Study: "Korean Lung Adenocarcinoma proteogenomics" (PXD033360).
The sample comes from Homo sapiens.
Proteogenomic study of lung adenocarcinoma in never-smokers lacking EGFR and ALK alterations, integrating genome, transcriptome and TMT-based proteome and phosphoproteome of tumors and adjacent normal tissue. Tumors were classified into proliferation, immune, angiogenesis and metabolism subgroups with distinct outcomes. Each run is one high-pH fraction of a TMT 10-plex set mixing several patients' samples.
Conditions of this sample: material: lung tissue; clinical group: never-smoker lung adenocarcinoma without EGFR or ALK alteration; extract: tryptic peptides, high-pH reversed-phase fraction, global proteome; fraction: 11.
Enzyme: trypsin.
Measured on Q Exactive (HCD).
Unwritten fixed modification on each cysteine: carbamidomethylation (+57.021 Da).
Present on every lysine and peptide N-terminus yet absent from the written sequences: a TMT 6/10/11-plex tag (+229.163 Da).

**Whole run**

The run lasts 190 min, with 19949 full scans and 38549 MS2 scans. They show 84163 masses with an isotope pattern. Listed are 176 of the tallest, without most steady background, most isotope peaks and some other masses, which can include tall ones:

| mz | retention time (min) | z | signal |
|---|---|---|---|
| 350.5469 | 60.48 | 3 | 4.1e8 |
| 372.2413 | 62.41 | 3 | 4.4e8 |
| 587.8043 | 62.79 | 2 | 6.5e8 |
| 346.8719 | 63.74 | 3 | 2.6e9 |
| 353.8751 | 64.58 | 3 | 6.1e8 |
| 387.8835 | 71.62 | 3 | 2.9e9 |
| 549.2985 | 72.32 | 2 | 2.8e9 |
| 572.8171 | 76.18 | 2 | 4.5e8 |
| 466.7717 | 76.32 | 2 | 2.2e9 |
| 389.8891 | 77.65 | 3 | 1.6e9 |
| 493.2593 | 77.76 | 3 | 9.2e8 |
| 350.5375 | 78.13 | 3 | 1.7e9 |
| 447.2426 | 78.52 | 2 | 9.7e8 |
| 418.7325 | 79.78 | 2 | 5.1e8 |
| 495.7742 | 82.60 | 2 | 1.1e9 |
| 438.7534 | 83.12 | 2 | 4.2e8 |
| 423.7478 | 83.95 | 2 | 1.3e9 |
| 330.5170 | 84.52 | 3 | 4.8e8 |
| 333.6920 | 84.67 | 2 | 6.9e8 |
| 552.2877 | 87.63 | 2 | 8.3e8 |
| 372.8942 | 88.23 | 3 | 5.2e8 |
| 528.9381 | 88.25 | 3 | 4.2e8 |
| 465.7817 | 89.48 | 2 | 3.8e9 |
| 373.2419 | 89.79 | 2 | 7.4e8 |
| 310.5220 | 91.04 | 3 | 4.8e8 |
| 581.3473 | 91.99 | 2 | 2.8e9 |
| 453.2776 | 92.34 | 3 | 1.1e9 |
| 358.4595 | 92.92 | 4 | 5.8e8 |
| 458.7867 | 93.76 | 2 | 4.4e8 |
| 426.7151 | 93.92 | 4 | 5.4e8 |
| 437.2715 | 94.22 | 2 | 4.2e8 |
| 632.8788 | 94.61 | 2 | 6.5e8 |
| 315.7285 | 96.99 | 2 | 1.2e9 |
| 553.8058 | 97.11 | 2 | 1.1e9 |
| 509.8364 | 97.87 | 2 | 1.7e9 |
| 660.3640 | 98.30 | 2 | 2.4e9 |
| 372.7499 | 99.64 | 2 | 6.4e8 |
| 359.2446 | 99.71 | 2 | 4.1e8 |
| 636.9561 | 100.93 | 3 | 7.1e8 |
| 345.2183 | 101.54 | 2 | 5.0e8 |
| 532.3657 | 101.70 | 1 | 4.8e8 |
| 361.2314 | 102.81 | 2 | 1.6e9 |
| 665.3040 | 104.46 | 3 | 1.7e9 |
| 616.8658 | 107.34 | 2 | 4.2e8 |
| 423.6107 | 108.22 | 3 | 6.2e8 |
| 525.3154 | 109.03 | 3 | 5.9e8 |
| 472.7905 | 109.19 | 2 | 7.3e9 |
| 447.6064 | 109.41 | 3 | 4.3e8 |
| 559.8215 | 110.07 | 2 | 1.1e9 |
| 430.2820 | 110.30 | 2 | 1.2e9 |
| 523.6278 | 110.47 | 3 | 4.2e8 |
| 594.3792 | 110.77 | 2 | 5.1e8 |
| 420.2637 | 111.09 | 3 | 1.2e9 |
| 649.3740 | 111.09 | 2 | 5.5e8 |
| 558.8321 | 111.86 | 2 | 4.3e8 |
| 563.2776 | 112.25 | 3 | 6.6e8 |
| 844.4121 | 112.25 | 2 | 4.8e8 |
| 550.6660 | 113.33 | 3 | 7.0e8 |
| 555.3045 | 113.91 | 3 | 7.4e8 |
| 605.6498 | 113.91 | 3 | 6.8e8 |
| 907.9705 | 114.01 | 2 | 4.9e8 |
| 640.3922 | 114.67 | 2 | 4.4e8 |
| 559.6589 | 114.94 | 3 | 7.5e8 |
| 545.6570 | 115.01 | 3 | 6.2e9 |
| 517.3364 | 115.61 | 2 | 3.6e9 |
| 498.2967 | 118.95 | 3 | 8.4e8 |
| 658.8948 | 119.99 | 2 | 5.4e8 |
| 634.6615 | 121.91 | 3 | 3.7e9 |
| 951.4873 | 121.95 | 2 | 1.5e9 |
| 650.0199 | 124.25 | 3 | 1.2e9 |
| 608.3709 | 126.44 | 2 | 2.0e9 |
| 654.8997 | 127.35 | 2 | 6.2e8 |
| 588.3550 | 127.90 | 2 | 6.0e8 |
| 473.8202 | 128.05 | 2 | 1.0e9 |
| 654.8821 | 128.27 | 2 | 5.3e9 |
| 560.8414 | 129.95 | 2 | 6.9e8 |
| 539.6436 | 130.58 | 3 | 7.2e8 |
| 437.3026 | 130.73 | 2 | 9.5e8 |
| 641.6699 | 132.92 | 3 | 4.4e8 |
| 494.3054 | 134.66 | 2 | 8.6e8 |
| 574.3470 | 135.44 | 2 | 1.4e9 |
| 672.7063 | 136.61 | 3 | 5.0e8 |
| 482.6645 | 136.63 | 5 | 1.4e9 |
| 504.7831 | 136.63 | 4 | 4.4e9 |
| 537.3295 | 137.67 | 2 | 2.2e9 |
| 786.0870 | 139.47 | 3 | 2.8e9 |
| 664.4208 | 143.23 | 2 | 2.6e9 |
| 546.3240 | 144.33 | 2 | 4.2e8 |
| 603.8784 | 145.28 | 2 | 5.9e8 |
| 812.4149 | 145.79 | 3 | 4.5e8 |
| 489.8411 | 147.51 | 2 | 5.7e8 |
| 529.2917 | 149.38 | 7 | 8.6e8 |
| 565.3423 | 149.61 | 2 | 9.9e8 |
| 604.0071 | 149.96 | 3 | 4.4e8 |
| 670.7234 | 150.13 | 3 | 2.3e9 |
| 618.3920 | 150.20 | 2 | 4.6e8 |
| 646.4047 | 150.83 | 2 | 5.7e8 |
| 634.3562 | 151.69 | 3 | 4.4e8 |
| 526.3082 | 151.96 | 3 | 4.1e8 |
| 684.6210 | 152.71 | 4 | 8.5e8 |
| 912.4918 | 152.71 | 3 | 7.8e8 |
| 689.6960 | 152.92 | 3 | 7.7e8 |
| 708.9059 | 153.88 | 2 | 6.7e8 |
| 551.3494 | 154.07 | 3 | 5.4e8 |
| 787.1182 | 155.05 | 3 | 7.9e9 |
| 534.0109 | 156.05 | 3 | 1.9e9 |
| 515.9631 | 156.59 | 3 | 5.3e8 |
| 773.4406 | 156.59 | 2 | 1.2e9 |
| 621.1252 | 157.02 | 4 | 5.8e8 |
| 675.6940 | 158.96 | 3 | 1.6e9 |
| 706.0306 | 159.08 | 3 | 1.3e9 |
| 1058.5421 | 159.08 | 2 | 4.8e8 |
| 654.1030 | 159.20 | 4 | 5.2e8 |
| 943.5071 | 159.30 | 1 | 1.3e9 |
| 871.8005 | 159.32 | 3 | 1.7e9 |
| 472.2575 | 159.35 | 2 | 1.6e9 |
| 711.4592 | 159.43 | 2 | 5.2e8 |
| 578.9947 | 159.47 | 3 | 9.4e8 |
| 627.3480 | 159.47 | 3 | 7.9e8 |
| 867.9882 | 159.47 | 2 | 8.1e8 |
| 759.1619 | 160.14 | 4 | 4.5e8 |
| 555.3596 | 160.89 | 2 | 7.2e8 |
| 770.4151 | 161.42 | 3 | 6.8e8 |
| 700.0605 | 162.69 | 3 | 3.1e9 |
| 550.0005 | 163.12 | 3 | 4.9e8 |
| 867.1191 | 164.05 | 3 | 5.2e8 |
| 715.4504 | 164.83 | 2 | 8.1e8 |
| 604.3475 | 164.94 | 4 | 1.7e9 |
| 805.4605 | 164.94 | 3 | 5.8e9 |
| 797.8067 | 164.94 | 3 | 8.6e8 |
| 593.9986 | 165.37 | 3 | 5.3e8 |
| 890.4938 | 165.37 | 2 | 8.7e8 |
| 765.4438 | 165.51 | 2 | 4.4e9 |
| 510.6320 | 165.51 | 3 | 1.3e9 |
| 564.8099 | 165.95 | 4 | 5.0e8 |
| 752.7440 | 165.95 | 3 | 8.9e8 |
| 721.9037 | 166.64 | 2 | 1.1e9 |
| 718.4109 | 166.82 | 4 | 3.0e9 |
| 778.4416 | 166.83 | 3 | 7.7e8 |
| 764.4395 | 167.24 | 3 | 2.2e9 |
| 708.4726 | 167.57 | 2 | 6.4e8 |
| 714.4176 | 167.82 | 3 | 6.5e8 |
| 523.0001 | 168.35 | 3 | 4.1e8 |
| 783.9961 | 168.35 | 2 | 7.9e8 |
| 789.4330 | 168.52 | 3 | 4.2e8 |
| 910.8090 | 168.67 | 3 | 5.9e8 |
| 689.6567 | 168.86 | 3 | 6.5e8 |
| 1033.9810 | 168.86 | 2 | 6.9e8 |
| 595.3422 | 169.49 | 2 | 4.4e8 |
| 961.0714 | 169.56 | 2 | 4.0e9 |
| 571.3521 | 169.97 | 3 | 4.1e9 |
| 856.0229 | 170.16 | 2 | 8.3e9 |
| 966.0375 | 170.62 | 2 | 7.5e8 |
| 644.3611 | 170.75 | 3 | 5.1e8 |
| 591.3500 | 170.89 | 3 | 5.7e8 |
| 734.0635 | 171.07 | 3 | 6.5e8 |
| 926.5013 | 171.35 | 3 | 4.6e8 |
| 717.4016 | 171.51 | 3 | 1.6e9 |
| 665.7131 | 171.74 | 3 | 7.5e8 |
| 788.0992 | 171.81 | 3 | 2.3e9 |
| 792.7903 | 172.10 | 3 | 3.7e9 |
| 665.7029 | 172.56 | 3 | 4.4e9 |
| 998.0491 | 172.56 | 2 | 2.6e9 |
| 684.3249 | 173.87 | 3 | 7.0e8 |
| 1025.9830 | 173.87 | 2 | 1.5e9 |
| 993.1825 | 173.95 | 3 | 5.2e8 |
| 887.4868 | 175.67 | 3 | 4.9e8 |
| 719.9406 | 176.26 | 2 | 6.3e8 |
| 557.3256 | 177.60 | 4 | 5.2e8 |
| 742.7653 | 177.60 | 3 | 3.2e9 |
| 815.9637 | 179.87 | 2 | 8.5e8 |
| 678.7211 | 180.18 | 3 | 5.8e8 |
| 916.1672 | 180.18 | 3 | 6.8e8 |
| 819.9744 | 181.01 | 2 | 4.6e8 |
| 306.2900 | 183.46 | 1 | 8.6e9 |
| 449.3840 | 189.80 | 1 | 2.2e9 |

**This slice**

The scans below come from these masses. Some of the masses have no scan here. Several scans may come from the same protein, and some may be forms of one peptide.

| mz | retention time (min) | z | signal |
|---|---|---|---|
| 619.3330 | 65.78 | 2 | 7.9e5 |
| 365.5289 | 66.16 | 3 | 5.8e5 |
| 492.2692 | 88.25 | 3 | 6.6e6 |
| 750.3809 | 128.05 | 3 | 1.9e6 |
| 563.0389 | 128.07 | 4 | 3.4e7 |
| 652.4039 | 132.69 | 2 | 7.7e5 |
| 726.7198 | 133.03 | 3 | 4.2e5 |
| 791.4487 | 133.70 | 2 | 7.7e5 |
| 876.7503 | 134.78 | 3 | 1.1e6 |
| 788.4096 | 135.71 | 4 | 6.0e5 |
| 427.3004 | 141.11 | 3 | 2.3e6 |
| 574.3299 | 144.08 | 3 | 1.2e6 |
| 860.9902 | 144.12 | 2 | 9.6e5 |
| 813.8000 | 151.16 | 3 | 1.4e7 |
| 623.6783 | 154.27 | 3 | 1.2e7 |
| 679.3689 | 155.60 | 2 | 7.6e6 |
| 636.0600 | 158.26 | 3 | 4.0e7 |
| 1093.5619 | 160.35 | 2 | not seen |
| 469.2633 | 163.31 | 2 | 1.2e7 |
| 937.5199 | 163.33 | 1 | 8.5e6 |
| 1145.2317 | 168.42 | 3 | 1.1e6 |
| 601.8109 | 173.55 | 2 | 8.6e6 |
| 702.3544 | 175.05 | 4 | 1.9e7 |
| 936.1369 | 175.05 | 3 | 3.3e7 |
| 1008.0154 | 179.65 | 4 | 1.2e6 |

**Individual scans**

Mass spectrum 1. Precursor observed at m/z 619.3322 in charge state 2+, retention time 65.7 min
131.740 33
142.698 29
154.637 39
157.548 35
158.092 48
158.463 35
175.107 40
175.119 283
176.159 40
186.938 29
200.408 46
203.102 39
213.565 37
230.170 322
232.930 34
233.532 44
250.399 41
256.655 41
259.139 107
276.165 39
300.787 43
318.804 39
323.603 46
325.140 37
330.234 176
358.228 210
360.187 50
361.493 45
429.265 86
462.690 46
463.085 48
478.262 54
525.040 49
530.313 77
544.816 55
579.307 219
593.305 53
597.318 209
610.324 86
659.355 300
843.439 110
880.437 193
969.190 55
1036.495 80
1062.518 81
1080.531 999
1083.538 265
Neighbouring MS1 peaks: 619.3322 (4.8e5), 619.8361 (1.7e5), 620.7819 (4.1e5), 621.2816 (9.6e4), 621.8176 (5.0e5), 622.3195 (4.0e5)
Assigned peaks:
  175.119 y1 +R
  276.165 y2 +T
  478.262 y4 +TT
  579.307 y5 +T
  880.437 y8 +ATE
  358.228 b1 +Q
  429.265 b2 +A
  530.313 b3 +T
  659.355 b4 +E
  158.092 y1-NH3
  259.139 y2-NH3
  360.187 y3-NH3
  843.439 b6-H2O
  330.234 a1
  610.324 precursor-H2O^2
  175.107 int(TT-CO)
  203.102 int(TT)
  230.170 intact tag
Candidates, best first:
  QATETTTTR	0.99
Source protein: Clathrin interactor 1 (CLINT1, Q14677)

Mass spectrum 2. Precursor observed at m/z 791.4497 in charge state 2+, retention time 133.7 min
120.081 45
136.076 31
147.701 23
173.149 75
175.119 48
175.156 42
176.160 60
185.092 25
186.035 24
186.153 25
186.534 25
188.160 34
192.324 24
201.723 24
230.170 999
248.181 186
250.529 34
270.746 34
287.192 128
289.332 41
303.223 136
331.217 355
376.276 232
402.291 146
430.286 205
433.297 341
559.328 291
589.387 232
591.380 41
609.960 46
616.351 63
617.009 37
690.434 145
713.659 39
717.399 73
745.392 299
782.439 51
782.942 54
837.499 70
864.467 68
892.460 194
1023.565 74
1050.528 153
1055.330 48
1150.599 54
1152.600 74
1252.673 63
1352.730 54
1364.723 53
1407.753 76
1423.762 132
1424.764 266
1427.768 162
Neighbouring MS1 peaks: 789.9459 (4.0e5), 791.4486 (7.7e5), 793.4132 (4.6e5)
Assigned peaks:
  376.276 y1 +K
  433.297 y2 +G
  589.387 y4 +GV
  690.434 y5 +T
  837.499 y6 +F
  1023.565 y8 +GE
  1152.600 y9 +E
  331.217 b1 +T
  430.286 b2 +V
  559.328 b3 +E
  616.351 b4 +G
  745.392 b5 +E
  892.460 b6 +F
  1050.528 b8 +TG
  303.223 a1
  402.291 a2
  717.399 a5
  864.467 a6
  782.439 precursor-H2O^2
  120.081 imm. F
  230.170 intact tag
  782.942 precursor-H2O^2 M+1
Candidates, best first:
  TVEGEFTGVGK	0.99
Source protein: 28S rRNA (uridine-N(3))-methyltransferase (SPOUT1, Q5T280)

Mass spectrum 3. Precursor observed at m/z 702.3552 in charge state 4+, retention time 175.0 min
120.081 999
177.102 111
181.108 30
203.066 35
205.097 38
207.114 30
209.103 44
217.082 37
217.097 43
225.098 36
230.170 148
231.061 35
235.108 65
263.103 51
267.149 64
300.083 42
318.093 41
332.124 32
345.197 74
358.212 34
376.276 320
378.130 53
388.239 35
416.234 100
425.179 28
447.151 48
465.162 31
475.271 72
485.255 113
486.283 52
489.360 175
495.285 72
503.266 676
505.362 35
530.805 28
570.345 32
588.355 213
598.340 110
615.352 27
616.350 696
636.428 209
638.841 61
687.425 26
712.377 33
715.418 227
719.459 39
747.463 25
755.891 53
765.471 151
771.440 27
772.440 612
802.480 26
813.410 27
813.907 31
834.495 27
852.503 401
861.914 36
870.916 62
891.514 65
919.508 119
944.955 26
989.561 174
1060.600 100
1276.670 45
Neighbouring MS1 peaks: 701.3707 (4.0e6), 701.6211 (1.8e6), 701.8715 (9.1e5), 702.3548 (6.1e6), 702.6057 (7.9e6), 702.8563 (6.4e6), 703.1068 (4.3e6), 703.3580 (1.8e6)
Assigned peaks:
  376.276 y1 +K
  489.360 y2 +L
  636.428 y3 +F
  765.471 y4 +E
  852.503 y5 +S
  989.561 y6 +H
  495.285 y6^2
  1060.600 y7 +A
  530.805 y7^2
  1276.670 y9 +SE
  638.841 y9^2
  712.377 y10^2 +F
  755.891 y11^2 +S
  813.410 y12^2 +D
  870.916 y13^2 +D
  345.197 b1 +D
  416.234 b2 +A
  503.266 b3 +S
  616.350 b4 +I
  715.418 b5 +V
  772.440 b6 +G
  919.508 b7 +F
  747.463 y4-H2O
  834.495 y5-H2O
  486.283 y6-H2O^2
  861.914 y13-H2O^2
  485.255 b3-H2O
  598.340 b4-H2O
  388.239 a2
  475.271 a3
  588.355 a4
  687.425 a5
  891.514 a7
  177.102 int(GF-CO)
  181.108 int(AH-CO)
  203.066 int(DS)
  205.097 int(GF)
  207.114 int(SF-CO)
  209.103 int(AH)
  217.082 int(SE)
  217.097 int(SF-H2O)
  225.098 int(HS)
  231.061 int(DD)
  235.108 int(SF)
  263.103 int(FD)
  300.083 int(DDS-H2O)
  318.093 int(DDS)
  378.130 int(FDD)
  425.179 int(SEAH)
  465.162 int(FDDS)
  120.081 imm. F
  230.170 intact tag
  813.907 y12^2 M+1
Candidates, best first:
  DASIVGFFDDSFSEAHSEFLK	0.99
Source protein: Protein disulfide-isomerase A3 (PDIA3, P30101)

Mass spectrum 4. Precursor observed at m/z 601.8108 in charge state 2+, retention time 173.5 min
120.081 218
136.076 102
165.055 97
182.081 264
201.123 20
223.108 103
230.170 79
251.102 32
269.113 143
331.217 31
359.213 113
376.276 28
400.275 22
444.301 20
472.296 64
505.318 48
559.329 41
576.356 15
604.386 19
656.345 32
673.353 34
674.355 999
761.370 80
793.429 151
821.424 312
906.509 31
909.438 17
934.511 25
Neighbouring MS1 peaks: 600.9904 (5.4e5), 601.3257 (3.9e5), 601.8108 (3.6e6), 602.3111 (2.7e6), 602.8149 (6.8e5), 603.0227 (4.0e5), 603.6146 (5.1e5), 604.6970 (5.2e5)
Assigned peaks:
  182.081 y1 +Y
  269.113 y2 +S
  359.213 b1 +E
  472.296 b2 +L
  559.329 b3 +S
  674.355 b4 +D
  821.424 b5 +F
  934.511 b6 +I
  251.102 y2-H2O
  656.345 b4-H2O
  331.217 a1
  444.301 a2
  793.429 a5
  906.509 a6
  201.123 int(LS)
  120.081 imm. F
  136.076 imm. Y
  230.170 intact tag
Candidates, best first:
  ELSDFISY	0.99
Source protein: Protein disulfide-isomerase A3 (PDIA3, P30101)

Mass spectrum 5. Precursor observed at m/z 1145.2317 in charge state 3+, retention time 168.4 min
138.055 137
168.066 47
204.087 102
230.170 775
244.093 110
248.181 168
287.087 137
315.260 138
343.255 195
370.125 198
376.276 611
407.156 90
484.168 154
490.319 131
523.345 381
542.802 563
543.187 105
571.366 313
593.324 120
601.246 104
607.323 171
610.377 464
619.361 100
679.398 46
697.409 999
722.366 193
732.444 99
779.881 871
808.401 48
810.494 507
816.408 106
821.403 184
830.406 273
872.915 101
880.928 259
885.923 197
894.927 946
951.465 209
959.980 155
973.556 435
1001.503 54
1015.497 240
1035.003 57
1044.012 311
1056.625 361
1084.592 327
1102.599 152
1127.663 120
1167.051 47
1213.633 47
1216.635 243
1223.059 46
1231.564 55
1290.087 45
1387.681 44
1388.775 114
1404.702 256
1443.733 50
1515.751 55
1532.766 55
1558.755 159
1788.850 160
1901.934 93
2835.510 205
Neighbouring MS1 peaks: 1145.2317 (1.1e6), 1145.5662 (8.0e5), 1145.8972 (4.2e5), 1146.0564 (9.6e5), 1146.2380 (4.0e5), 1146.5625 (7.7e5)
Assigned peaks:
  376.276 y1 +K
  523.345 y2 +F
  610.377 y3 +S
  697.409 y4 +S
  810.494 y5 +L
  973.556 y6 +Y
  1102.599 y7 +E
  1216.635 y8 +N
  1404.702 y10 +GM
  1532.766 y11 +Q
  343.255 b1 +L
  571.366 b3 +LD
  1084.592 b7
  542.802 b7^2
  1213.633 b8 +E
  607.323 b8^2
  1443.733 b10 +TE
  722.366 b10^2
  1558.755 b11 +D
  779.881 b11^2
  830.406 b12^2 +T
  1788.850 b13 +E
  894.927 b13^2
  1901.934 b14 +L
  951.465 b14^2
  1015.497 b15^2 +Q
  1044.012 b16^2 +G
  679.398 y4-H2O
  1387.681 y10-NH3
  821.403 b12-H2O^2
  885.923 b13-H2O^2
  1035.003 b16-H2O^2
  315.260 a1
  244.093 int(QD)
  407.156 int(NEY)
  230.170 intact tag
Candidates, best first:
  LLDRNQDETEDTELQGMNEYLSSFK	0.99
Source protein: Chromodomain-helicase-DNA-binding protein 4 (CHD4, Q14839)

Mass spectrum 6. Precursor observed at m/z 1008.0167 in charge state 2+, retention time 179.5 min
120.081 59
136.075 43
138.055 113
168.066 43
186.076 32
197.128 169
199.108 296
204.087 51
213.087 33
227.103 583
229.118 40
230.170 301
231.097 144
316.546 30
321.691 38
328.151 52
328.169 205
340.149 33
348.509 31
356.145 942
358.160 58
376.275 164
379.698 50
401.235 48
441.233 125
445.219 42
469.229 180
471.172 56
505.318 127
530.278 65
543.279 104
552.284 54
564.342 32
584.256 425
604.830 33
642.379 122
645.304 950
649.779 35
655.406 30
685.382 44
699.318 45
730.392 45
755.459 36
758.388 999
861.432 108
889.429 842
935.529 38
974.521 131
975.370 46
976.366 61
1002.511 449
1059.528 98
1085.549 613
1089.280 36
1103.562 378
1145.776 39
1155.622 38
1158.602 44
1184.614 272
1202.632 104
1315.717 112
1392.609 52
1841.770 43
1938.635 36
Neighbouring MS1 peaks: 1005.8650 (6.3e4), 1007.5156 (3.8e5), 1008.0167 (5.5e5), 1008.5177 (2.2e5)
Assigned peaks:
  231.097 y2 +DP
  699.318 y6
  401.235 b2 +GN
  530.278 b3 +E
  645.304 b4 +D
  758.388 b5 +I
  889.429 b6 +M
  1002.511 b7 +I
  1103.562 b8 +T
  1202.632 b9 +V
  1315.717 b10 +I
  213.087 y2-H2O
  584.256 y5-H2O
  1085.549 b8-H2O
  1184.614 b9-H2O
  730.392 a5
  861.432 a6
  974.521 a7
  199.108 int(PE-CO)
  227.103 int(PE)
  229.118 int(DI)
  340.149 int(EDI-H2O)
  356.145 int(PEE)
  358.160 int(EDI)
  469.229 int(IPEE)
  230.170 intact tag
Candidates, best first:
  GNEDIMITVIPEEIDP via the M+1 peak	0.99
Source protein: Serine protease HTRA1 (HTRA1, Q92743)

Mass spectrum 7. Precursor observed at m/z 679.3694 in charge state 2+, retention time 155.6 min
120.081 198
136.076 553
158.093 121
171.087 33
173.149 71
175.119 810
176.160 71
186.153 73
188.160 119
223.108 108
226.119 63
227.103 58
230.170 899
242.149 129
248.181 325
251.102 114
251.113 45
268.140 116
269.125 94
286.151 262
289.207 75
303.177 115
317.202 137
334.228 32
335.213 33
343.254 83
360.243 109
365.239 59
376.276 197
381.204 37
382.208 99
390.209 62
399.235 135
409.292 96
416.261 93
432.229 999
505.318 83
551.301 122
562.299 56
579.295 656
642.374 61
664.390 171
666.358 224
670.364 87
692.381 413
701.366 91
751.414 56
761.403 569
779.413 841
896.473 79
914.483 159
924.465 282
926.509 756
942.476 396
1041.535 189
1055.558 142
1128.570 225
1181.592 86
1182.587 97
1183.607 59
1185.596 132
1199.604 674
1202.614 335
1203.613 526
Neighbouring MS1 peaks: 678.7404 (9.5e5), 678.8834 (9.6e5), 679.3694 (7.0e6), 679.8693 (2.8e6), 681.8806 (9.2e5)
Assigned peaks:
  175.119 y1 +R
  303.177 y2 +Q
  416.261 y3 +L
  666.358 y5 +SY
  926.509 y7 +FI
  1041.535 y8 +D
  317.202 b1 +S
  432.229 b2 +D
  579.295 b3 +F
  692.381 b4 +I
  779.413 b5 +S
  942.476 b6 +Y
  1055.558 b7 +L
  158.093 y1-NH3
  286.151 y2-NH3
  399.235 y3-NH3
  562.299 y4-NH3
  761.403 b5-H2O
  924.465 b6-H2O
  289.207 a1
  551.301 a3
  664.390 a4
  751.414 a5
  914.483 a6
  670.364 precursor-H2O^2
  223.108 int(SY-CO)
  242.149 int(LQ)
  251.102 int(SY)
  120.081 imm. F
  136.076 imm. Y
  230.170 intact tag
Candidates, best first:
  SDFISYLQR	0.99
Source protein: Protein disulfide-isomerase A3 (PDIA3, P30101)

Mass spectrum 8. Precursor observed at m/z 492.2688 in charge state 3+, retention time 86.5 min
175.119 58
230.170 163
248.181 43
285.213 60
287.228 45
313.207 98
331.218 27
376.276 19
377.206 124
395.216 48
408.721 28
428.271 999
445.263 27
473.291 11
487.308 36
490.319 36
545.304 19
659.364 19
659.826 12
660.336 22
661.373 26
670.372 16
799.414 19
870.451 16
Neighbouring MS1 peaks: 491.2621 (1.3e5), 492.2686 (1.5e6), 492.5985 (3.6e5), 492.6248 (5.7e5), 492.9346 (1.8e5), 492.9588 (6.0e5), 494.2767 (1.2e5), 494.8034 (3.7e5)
Assigned peaks:
  175.119 y1 +R
  545.304 y4 +LQE
  660.336 y5 +D
  408.721 y6^2 +R
  445.263 b3 +GAS
  659.364 b5 +VD
  799.414 y6-NH3
  230.170 intact tag
Candidates, best first:
  GASVDRDLQER	0.75
Source protein: Rho guanine nucleotide exchange factor TIAM1 (TIAM1, Q13009), if the peptide is right

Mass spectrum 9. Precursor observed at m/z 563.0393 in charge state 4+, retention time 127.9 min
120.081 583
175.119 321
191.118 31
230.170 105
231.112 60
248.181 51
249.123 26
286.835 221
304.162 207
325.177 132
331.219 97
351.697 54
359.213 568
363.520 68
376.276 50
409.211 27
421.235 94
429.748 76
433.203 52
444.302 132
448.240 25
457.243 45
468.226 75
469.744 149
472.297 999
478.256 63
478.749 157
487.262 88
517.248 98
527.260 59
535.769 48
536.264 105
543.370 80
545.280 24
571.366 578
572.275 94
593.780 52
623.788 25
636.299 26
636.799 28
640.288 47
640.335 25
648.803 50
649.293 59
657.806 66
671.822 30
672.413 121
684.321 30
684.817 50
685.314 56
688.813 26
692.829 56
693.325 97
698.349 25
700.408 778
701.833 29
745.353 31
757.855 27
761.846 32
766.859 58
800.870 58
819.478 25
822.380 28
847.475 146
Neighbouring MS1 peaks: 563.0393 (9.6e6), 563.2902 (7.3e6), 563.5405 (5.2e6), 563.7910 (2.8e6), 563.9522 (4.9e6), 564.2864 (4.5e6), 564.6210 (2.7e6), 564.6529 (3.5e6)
Assigned peaks:
  175.119 y1 +R
  304.162 y2 +E
  433.203 y3 +E
  351.697 y5^2 +LR
  429.748 y6^2 +R
  286.835 y6^3
  487.262 y7^2 +D
  325.177 y7^3
  363.520 y8^3 +D
  701.833 y11^2 +AQD
  468.226 y11^3
  517.248 y12^3 +F
  359.213 b1 +E
  472.297 b2 +L
  571.366 b3 +V
  700.408 b4 +E
  847.475 b5 +F
  572.275 y4-NH3
  421.235 y6-NH3^2
  478.256 y7-H2O^2
  478.749 y7-NH3^2
  535.769 y8-H2O^2
  536.264 y8-NH3^2
  593.780 y9-NH3^2
  657.806 y10-NH3^2
  692.829 y11-H2O^2
  693.325 y11-NH3^2
  766.859 y12-NH3^2
  331.219 a1
  444.302 a2
  543.370 a3
  672.413 a4
  819.478 a5
  120.081 imm. F
  230.170 intact tag
Candidates, best first:
  ELVEFAQDDDRLREER	0.99
Source protein: Clathrin interactor 1 (CLINT1, Q14677)

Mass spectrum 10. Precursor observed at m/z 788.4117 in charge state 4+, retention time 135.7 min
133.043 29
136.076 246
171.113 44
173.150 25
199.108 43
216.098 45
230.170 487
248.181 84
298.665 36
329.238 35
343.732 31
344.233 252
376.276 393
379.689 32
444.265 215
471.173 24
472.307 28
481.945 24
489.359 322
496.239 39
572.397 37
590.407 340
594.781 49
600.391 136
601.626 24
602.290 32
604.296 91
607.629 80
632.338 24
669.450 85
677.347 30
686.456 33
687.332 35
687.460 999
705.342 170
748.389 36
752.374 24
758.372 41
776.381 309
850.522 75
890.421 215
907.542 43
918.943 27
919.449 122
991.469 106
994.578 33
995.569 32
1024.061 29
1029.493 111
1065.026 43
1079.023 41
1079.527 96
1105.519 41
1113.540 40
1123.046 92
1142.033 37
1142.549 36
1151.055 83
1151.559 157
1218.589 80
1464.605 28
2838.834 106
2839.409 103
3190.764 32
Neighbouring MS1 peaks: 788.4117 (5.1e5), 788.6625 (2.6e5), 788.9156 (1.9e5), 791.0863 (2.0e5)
Assigned peaks:
  376.276 y1 +K
  489.359 y2 +L
  590.407 y3 +T
  687.460 y4 +P
  344.233 y4^2
  850.522 y5 +Y
  907.542 y6 +G
  994.578 y7 +S
  329.238 b1 +V
  444.265 b2 +D
  604.296 b3 +C
  705.342 b4 +T
  776.381 b5 +A
  890.421 b6 +N
  991.469 b7 +T
  1105.519 b8 +N
  919.449 b12^2
  1029.493 b14^2 +YG
  1079.023 b15^2 +V
  1151.055 b17^2 +SG
  572.397 y3-H2O
  669.450 y4-H2O
  687.332 b4-H2O
  758.372 b5-H2O
  1113.540 b16-H2O^2
  1142.549 b17-NH3^2
  677.347 a4
  748.389 a5
  171.113 int(PT-CO)
  199.108 int(PT)
  216.098 int(NT)
  472.307 int(NK)
  632.338 int(CNK)
  133.043 imm. C(cam)
  136.076 imm. Y
  230.170 intact tag
  1079.527 b15^2 M+1
  1151.559 b17^2 M+1
Candidates, best first:
  VDCTANTNTCNKYGVSGYPTLK	0.99
Source protein: Protein disulfide-isomerase A3 (PDIA3, P30101)

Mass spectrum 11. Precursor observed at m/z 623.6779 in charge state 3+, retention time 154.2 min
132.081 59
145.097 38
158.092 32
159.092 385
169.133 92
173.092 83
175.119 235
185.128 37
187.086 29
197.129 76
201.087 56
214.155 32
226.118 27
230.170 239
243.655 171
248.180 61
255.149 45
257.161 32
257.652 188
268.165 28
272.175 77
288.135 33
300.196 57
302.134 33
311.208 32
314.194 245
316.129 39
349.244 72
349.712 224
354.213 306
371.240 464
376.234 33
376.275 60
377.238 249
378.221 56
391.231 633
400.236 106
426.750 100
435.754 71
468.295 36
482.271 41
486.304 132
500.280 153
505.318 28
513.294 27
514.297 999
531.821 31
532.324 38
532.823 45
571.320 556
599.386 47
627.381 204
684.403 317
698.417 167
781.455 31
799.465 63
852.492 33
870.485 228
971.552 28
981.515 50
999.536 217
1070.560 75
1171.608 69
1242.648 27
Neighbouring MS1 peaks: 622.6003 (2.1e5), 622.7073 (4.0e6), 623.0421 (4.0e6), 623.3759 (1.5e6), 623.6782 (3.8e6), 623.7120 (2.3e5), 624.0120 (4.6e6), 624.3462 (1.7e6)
Assigned peaks:
  175.119 y1 +R
  371.240 y3 +PV
  500.280 y4 +E
  571.320 y5 +A
  684.403 y6 +I
  870.485 y7 +W
  1070.560 y9 +AE
  1171.608 y10 +T
  1242.648 y11 +A
  377.238 b1 +F
  514.297 b2 +H
  257.652 b2^2
  627.381 b3 +L
  314.194 b3^2
  698.417 b4 +A
  349.712 b4^2
  799.465 b5 +T
  400.236 b5^2
  435.754 b6^2 +A
  999.536 b7 +E
  158.092 y1-NH3
  257.161 y2-NH3
  354.213 y3-NH3
  482.271 y4-H2O
  981.515 y8-H2O
  781.455 b5-H2O
  391.231 b5-H2O^2
  852.492 b6-H2O
  426.750 b6-H2O^2
  349.244 a1
  486.304 a2
  599.386 a3
  971.552 a7
  145.097 int(AT-CO)
  169.133 int(PV-CO)
  173.092 int(AT)
  185.128 int(LA)
  197.129 int(PV)
  201.087 int(AE)
  288.135 int(EW-CO)
  302.134 int(TAE)
  316.129 int(EW)
  159.092 imm. W
  230.170 intact tag
Candidates, best first:
  FHLATAEWIAEPVR	0.99
Source protein: Large ribosomal subunit protein mL62 (MRPL58, Q14197)

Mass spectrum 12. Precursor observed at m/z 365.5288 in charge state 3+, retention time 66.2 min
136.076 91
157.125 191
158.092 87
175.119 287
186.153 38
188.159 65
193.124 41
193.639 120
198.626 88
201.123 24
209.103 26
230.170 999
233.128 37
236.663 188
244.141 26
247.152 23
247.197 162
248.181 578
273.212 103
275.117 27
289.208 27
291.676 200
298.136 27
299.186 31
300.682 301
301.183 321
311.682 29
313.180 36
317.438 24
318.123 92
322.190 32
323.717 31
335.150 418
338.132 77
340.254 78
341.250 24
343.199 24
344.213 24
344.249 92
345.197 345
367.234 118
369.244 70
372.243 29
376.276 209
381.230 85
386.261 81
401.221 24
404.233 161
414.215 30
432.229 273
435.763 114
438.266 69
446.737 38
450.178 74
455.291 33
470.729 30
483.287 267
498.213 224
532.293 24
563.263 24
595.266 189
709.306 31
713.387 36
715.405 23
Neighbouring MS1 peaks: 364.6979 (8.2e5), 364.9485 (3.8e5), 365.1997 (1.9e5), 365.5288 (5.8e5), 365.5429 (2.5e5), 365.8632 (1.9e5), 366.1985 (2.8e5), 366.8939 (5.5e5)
Assigned peaks: no assignments
Candidates, best first: not identified

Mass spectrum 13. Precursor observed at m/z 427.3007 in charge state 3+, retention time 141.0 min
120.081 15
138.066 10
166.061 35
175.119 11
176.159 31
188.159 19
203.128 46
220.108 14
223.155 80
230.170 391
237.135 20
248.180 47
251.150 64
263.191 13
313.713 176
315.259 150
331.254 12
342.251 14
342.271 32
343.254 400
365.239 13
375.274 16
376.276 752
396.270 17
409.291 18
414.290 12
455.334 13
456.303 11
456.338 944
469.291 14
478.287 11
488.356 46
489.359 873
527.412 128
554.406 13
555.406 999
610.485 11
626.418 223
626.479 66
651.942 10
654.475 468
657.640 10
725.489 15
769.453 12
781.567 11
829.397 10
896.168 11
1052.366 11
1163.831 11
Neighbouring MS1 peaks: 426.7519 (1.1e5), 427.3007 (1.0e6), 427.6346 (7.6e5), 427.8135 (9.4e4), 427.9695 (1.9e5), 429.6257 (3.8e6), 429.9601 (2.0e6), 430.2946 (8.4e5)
Assigned peaks:
  376.276 y1 +K
  489.359 y2 +L
  626.418 y3 +H
  313.713 y3^2
  725.489 y4 +V
  343.254 b1 +I
  456.338 b2 +L
  555.406 b3 +V
  654.475 b4 +V
  396.270 b5^2 +H
  315.259 a1
  527.412 a3
  626.479 a4
  223.155 int(HL-CO)
  237.135 int(VH)
  251.150 int(HL)
  230.170 intact tag
Candidates, best first:
  ILVVHLK	0.99
Source protein: Ubiquitin carboxyl-terminal hydrolase 4 (USP4, Q13107)

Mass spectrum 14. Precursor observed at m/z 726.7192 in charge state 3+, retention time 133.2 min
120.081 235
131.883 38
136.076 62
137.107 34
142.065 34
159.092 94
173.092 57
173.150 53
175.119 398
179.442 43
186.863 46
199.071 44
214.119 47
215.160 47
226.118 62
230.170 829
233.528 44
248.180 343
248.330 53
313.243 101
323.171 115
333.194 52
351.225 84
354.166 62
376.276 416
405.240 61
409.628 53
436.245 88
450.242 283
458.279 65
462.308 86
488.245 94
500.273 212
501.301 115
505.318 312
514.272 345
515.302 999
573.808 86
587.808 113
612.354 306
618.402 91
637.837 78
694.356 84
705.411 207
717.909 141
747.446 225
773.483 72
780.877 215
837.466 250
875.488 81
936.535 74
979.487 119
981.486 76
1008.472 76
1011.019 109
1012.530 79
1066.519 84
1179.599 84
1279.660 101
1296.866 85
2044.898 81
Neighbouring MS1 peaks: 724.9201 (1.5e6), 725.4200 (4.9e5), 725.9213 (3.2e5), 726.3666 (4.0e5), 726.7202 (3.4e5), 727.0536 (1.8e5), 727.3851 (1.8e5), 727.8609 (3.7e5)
Assigned peaks:
  376.276 y1 +K
  505.318 y2 +E
  618.402 y3 +L
  747.446 y4 +E
  501.301 b2 +RD
  450.242 b6^2
  514.272 b7^2 +Q
  587.808 b8^2 +F
  780.877 b11^2 +QEE
  120.081 imm. F
  230.170 intact tag
Candidates, best first:
  RDPTAEQFQEELEK	0.98
Source protein: Caspase-14 (CASP14, P31944), a common contaminant

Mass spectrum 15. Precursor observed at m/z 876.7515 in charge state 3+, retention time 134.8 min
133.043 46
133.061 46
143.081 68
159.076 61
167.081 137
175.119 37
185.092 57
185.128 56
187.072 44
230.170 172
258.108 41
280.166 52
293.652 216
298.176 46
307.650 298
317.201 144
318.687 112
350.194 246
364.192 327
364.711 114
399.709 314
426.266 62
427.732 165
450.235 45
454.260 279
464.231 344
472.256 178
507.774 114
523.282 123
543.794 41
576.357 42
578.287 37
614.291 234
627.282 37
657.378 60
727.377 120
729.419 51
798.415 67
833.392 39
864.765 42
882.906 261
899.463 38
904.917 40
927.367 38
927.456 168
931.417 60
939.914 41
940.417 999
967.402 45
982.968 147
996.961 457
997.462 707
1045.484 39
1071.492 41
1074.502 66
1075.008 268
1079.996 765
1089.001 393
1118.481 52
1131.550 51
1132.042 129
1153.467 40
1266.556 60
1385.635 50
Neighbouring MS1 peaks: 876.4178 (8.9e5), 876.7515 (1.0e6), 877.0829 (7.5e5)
Assigned peaks:
  175.119 y1 +R
  317.201 b1 +S
  454.260 b2 +H
  614.291 b3 +C
  307.650 b3^2
  727.377 b4 +L
  364.192 b4^2
  426.266 a2
  133.043 imm. C(cam)
  230.170 intact tag
Candidates, best first:
  SHCLSEGATNPQISHSNSMQGR via the M+1 peak	0.30
Source protein: Rho guanine nucleotide exchange factor TIAM1 (TIAM1, Q13009), if the peptide is right

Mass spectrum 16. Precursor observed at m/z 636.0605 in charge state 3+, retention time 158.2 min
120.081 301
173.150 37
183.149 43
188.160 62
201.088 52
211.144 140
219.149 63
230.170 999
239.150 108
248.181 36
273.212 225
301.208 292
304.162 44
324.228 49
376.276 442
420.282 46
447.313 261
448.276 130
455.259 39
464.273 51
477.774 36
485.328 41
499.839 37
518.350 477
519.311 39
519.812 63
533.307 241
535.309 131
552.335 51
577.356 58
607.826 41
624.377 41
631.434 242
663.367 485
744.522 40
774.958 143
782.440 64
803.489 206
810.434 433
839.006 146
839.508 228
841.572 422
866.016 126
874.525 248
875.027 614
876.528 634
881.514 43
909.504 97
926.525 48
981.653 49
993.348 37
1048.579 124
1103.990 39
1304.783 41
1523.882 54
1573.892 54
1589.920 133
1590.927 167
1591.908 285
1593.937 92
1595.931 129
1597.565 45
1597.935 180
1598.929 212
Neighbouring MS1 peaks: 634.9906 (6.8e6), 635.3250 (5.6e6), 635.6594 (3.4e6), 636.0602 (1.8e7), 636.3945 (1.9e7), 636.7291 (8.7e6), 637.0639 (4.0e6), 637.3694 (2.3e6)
Assigned peaks:
  376.276 y1 +K
  447.313 y2 +A
  518.350 y3 +A
  631.434 y4 +I
  744.522 y5 +L
  841.572 y6 +P
  803.489 y12^2
  301.208 b1 +A
  448.276 b2 +F
  535.309 b3 +S
  663.367 b4 +Q
  810.434 b5 +F
  909.504 b6 +V
  533.307 b7^2 +R
  1048.579 b7-NH3
  273.212 a1
  420.282 a2
  782.440 a5
  881.514 a6
  183.149 int(PL-CO)
  211.144 int(PL)
  324.228 int(PLI)
  120.081 imm. F
  230.170 intact tag
Candidates, best first:
  AFSQFVRPLIAAK	0.99
Source protein: Chromodomain-helicase-DNA-binding protein 4 (CHD4, Q14839)

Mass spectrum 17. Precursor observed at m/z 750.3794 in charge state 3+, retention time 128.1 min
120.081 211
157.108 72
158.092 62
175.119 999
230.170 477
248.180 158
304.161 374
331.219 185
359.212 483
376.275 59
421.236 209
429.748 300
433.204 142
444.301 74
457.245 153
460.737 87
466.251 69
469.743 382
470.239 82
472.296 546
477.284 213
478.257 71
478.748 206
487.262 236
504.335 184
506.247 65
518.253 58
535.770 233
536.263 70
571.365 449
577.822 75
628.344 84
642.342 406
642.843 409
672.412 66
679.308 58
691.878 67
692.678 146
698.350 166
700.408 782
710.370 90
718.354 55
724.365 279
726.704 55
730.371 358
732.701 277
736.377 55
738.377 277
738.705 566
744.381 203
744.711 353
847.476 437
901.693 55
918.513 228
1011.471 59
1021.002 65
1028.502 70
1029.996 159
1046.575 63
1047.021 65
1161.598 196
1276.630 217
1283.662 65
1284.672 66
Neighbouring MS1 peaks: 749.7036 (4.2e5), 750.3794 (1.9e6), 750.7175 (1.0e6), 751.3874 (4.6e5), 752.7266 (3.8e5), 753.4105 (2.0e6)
Same neutral mass as scan 9, in a different charge state and at about the same time. The peaks in common include scan 9's b3, b4, b5, y1, y2, y3, y6^2 and y7^2.
Assigned peaks:
  175.119 y1 +R
  304.161 y2 +E
  433.204 y3 +E
  429.748 y6^2 +RLR
  487.262 y7^2 +D
  359.212 b1 +E
  472.296 b2 +L
  571.365 b3 +V
  700.408 b4 +E
  847.476 b5 +F
  918.513 b6 +A
  1046.575 b7 +Q
  1161.598 b8 +D
  1276.630 b9 +D
  157.108 y1-H2O
  158.092 y1-NH3
  421.236 y6-NH3^2
  478.257 y7-H2O^2
  478.748 y7-NH3^2
  535.770 y8-H2O^2
  536.263 y8-NH3^2
  331.219 a1
  444.301 a2
  672.412 a4
  744.381 precursor-H2O^3
  744.711 precursor-NH3^3
  120.081 imm. F
  230.170 intact tag
Candidates, best first:
  ELVEFAQDDDRLREER	0.90
Source protein: Clathrin interactor 1 (CLINT1, Q14677)

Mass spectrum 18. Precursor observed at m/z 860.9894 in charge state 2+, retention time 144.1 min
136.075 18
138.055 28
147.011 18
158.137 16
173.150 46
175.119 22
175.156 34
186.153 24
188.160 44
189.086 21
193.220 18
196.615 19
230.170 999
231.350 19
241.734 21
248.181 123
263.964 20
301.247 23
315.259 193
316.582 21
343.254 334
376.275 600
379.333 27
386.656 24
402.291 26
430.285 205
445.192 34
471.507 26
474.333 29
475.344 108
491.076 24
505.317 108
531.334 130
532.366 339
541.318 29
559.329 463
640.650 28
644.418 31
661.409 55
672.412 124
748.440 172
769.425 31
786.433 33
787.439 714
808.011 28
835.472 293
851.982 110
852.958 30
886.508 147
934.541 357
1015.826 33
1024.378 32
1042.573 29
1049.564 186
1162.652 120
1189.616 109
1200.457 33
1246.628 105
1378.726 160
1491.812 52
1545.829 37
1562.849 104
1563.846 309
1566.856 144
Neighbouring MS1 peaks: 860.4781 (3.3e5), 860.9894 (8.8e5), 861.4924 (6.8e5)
Assigned peaks:
  376.275 y1 +K
  475.344 y2 +V
  532.366 y3 +G
  661.409 y4 +E
  748.440 y5 +S
  835.472 y6 +S
  934.541 y7 +V
  1049.564 y8 +D
  1162.652 y9 +I
  1378.726 y11 +SE
  343.254 b1 +L
  430.285 b2 +S
  559.329 b3 +E
  672.412 b4 +I
  787.439 b5 +D
  886.508 b6 +V
  1189.616 b9 +SSE
  1246.628 b10 +G
  541.318 b3-H2O
  769.425 b5-H2O
  315.259 a1
  402.291 a2
  531.334 a3
  644.418 a4
  851.982 precursor-H2O^2
  445.192 int(SEID)
  230.170 intact tag
Candidates, best first:
  LSEIDVSSEGVK	0.99
Source protein: EF-hand domain-containing protein D2 (EFHD2, Q96C19)

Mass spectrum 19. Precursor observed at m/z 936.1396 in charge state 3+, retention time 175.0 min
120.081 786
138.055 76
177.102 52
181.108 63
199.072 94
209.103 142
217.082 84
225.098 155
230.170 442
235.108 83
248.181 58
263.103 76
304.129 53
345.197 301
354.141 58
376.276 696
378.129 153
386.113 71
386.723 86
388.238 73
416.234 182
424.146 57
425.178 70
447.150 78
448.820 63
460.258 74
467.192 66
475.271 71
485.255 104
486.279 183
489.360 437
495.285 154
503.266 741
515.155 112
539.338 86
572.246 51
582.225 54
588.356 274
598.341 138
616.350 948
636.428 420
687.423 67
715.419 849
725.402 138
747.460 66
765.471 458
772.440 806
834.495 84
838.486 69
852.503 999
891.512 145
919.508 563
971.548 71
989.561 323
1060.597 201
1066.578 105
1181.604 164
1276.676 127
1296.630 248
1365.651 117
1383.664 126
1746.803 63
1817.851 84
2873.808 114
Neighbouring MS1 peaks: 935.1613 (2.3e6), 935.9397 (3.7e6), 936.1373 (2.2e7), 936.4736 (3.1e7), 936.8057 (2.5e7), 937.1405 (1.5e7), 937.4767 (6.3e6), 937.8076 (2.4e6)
Same neutral mass as scan 3, in a different charge state and at about the same time. Recurring here: that scan's y2, y3, y4, y5, y6, y6^2, y7 and y9.
Assigned peaks:
  376.276 y1 +K
  489.360 y2 +L
  636.428 y3 +F
  765.471 y4 +E
  852.503 y5 +S
  989.561 y6 +H
  495.285 y6^2
  1060.597 y7 +A
  1276.676 y9 +SE
  345.197 b1 +D
  416.234 b2 +A
  503.266 b3 +S
  616.350 b4 +I
  715.419 b5 +V
  772.440 b6 +G
  919.508 b7 +F
  1066.578 b8 +F
  1181.604 b9 +D
  1296.630 b10 +D
  1383.664 b11 +S
  1746.803 b14 +FSE
  1817.851 b15 +A
  747.460 y4-H2O
  834.495 y5-H2O
  971.548 y6-H2O
  486.279 y6-H2O^2
  485.255 b3-H2O
  598.341 b4-H2O
  1365.651 b11-H2O
  388.238 a2
  475.271 a3
  588.356 a4
  687.423 a5
  891.512 a7
  181.108 int(AH-CO)
  199.072 int(SE-H2O)
  209.103 int(AH)
  217.082 int(SE)
  225.098 int(HS)
  235.108 int(SF)
  263.103 int(FD)
  354.141 int(HSE)
  378.129 int(FDD)
  425.178 int(SEAH)
  467.192 int(GFFD)
  120.081 imm. F
  230.170 intact tag
Candidates, best first:
  DASIVGFFDDSFSEAHSEFLK	0.99
Source protein: Protein disulfide-isomerase A3 (PDIA3, P30101)

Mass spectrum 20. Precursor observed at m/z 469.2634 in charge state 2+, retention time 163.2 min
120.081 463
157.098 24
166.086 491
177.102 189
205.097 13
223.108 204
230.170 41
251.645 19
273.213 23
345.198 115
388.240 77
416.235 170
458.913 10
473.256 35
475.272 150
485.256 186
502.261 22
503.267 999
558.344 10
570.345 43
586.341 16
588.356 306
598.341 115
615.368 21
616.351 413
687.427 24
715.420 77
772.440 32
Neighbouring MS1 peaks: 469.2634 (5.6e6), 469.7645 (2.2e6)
Against scan 3, the neutral mass is about 1868.88 Da lighter. Shared peaks include scan 3's b1, b2, b3, b4, b5 and b6.
Assigned peaks:
  166.086 y1 +F
  223.108 y2 +G
  345.198 b1 +D
  416.235 b2 +A
  503.267 b3 +S
  616.351 b4 +I
  715.420 b5 +V
  772.440 b6 +G
  205.097 y2-H2O
  485.256 b3-H2O
  598.341 b4-H2O
  388.240 a2
  475.272 a3
  588.356 a4
  687.427 a5
  157.098 int(VG)
  120.081 imm. F
  230.170 intact tag
Candidates, best first:
  DASIVGF	0.99
Source protein: Protein disulfide-isomerase A3 (PDIA3, P30101)

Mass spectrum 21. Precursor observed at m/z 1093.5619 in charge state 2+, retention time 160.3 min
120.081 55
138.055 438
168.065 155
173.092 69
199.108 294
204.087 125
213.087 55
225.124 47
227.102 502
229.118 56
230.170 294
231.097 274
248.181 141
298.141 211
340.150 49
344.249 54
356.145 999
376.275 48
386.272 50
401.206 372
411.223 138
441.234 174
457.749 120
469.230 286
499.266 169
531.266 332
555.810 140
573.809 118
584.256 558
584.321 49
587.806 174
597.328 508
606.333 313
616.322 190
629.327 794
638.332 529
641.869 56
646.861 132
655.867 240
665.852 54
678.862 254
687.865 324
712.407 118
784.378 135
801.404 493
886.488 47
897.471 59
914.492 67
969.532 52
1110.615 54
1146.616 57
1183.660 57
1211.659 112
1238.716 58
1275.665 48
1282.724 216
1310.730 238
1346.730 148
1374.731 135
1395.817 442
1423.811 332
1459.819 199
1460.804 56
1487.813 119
Assigned peaks:
  231.097 y2 +DP
  386.272 b1 +R
  801.404 b5
  914.492 b6 +I
  587.806 b8^2 +M(ox)I
  1275.665 b9 +T
  638.332 b9^2
  1374.731 b10 +V
  687.865 b10^2
  1487.813 b11 +I
  213.087 y2-H2O
  584.256 y5-H2O
  784.378 b5-NH3
  897.471 b6-NH3
  1110.615 b8-CH4SO
  1211.659 b9-CH4SO
  629.327 b9-H2O^2
  1310.730 b10-CH4SO
  678.862 b10-H2O^2
  1423.811 b11-CH4SO
  1346.730 a10
  1459.819 a11
  356.145 int(PEE)
  469.230 int(IPEE)
  230.170 intact tag
Candidates, best first:
  RGNEDIM(ox)ITVIPEEIDP	0.99
Source protein: Serine protease HTRA1 (HTRA1, Q92743)

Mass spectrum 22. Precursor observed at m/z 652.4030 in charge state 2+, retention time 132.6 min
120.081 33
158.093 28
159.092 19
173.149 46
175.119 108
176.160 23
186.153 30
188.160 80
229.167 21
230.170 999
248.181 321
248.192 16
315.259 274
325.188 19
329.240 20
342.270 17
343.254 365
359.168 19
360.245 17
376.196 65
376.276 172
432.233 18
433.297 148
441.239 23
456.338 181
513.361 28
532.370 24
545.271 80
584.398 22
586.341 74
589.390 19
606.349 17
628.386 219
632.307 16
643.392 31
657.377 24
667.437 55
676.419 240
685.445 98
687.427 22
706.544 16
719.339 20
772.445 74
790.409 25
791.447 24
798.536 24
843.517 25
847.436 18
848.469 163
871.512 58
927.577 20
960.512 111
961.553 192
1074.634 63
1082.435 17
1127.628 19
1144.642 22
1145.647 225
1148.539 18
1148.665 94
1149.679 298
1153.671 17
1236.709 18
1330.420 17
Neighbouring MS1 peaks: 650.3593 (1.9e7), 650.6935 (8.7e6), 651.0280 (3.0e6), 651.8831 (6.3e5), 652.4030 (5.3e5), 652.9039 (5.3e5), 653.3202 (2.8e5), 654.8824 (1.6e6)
Assigned peaks:
  376.276 y1 +K
  433.297 y2 +G
  532.370 y3 +V
  589.390 y4 +G
  676.419 y5 +S
  791.447 y6 +D
  848.469 y7 +G
  961.553 y8 +I
  343.254 b1 +L
  456.338 b2 +I
  513.361 b3 +G
  628.386 b4 +D
  772.445 b6 +SG
  871.512 b7 +V
  315.259 a1
  843.517 a7
  643.392 precursor-H2O^2
  230.170 intact tag
Candidates, best first:
  LIGDSGVGK	0.45
  ILGDSGVGK	0.45
  IIGDSGVGK	0.10
Source protein: Ras-related protein Rab-1A (RAB1A, P62820) (or a close relative)

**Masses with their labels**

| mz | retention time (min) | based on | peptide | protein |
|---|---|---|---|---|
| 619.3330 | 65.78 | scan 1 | QATETTTTR | CLINT1 |
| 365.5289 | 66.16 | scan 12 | no label | - |
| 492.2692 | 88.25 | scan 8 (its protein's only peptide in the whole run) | GASVDRDLQER (uncertain) | TIAM1, if the peptide is right (rests on one peptide) |
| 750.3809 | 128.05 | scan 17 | ELVEFAQDDDRLREER | CLINT1 |
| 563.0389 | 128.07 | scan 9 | ELVEFAQDDDRLREER | CLINT1 |
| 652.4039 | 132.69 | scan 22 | LIGDSGVGK (I or L uncertain) | RAB1A (or a close relative) |
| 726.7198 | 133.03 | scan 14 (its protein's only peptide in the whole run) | RDPTAEQFQEELEK | CASP14, a contaminant (rests on one peptide) |
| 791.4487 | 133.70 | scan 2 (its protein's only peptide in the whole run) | TVEGEFTGVGK | SPOUT1 (rests on one peptide) |
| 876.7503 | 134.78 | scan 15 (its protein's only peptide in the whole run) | SHCLSEGATNPQISHSNSMQGR via the M+1 peak (only a guess) | TIAM1, if the peptide is right (rests on one peptide) |
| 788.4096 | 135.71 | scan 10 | VDCTANTNTCNKYGVSGYPTLK | PDIA3 |
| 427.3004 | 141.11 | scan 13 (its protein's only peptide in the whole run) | ILVVHLK | USP4 (rests on one peptide) |
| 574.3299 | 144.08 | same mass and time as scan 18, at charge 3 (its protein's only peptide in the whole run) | LSEIDVSSEGVK | EFHD2 (rests on one peptide) |
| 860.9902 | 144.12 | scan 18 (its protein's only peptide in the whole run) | LSEIDVSSEGVK | EFHD2 (rests on one peptide) |
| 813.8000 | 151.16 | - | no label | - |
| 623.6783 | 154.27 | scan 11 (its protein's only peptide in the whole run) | FHLATAEWIAEPVR | MRPL58 (rests on one peptide) |
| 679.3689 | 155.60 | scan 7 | SDFISYLQR | PDIA3 |
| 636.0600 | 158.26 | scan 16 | AFSQFVRPLIAAK | CHD4 |
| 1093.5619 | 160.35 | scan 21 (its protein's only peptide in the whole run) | RGNEDIM(ox)ITVIPEEIDP | HTRA1 (rests on one peptide) |
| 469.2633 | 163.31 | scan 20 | DASIVGF | PDIA3 |
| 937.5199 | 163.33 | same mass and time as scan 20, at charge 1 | DASIVGF | PDIA3 |
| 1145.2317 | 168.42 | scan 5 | LLDRNQDETEDTELQGMNEYLSSFK | CHD4 |
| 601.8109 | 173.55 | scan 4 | ELSDFISY | PDIA3 |
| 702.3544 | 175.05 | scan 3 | DASIVGFFDDSFSEAHSEFLK | PDIA3 |
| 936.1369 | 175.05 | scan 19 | DASIVGFFDDSFSEAHSEFLK | PDIA3 |
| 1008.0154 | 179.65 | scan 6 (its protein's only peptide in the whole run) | GNEDIMITVIPEEIDP via the M+1 peak | HTRA1 (rests on one peptide) |

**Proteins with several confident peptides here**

- Scans 1, 9 and 17: 2 peptides of Clathrin interactor 1 (CLINT1, Q14677). These scans cover residues 134-149 and 266-274 of its 625 residues.
- Scans 3, 4, 7, 10, 19 and 20: 5 peptides of Protein disulfide-isomerase A3 (PDIA3, P30101). These scans cover residues 83-104, 153-173 and 472-482 of its 505 residues.
- Scans 5 and 16: 2 peptides of Chromodomain-helicase-DNA-binding protein 4 (CHD4, Q14839). These scans cover residues 180-192 and 1257-1281 of its 1912 residues.
- Scans 6 and 21: 2 peptides of Serine protease HTRA1 (HTRA1, Q92743). These scans cover residues 464-480 of its 480 residues.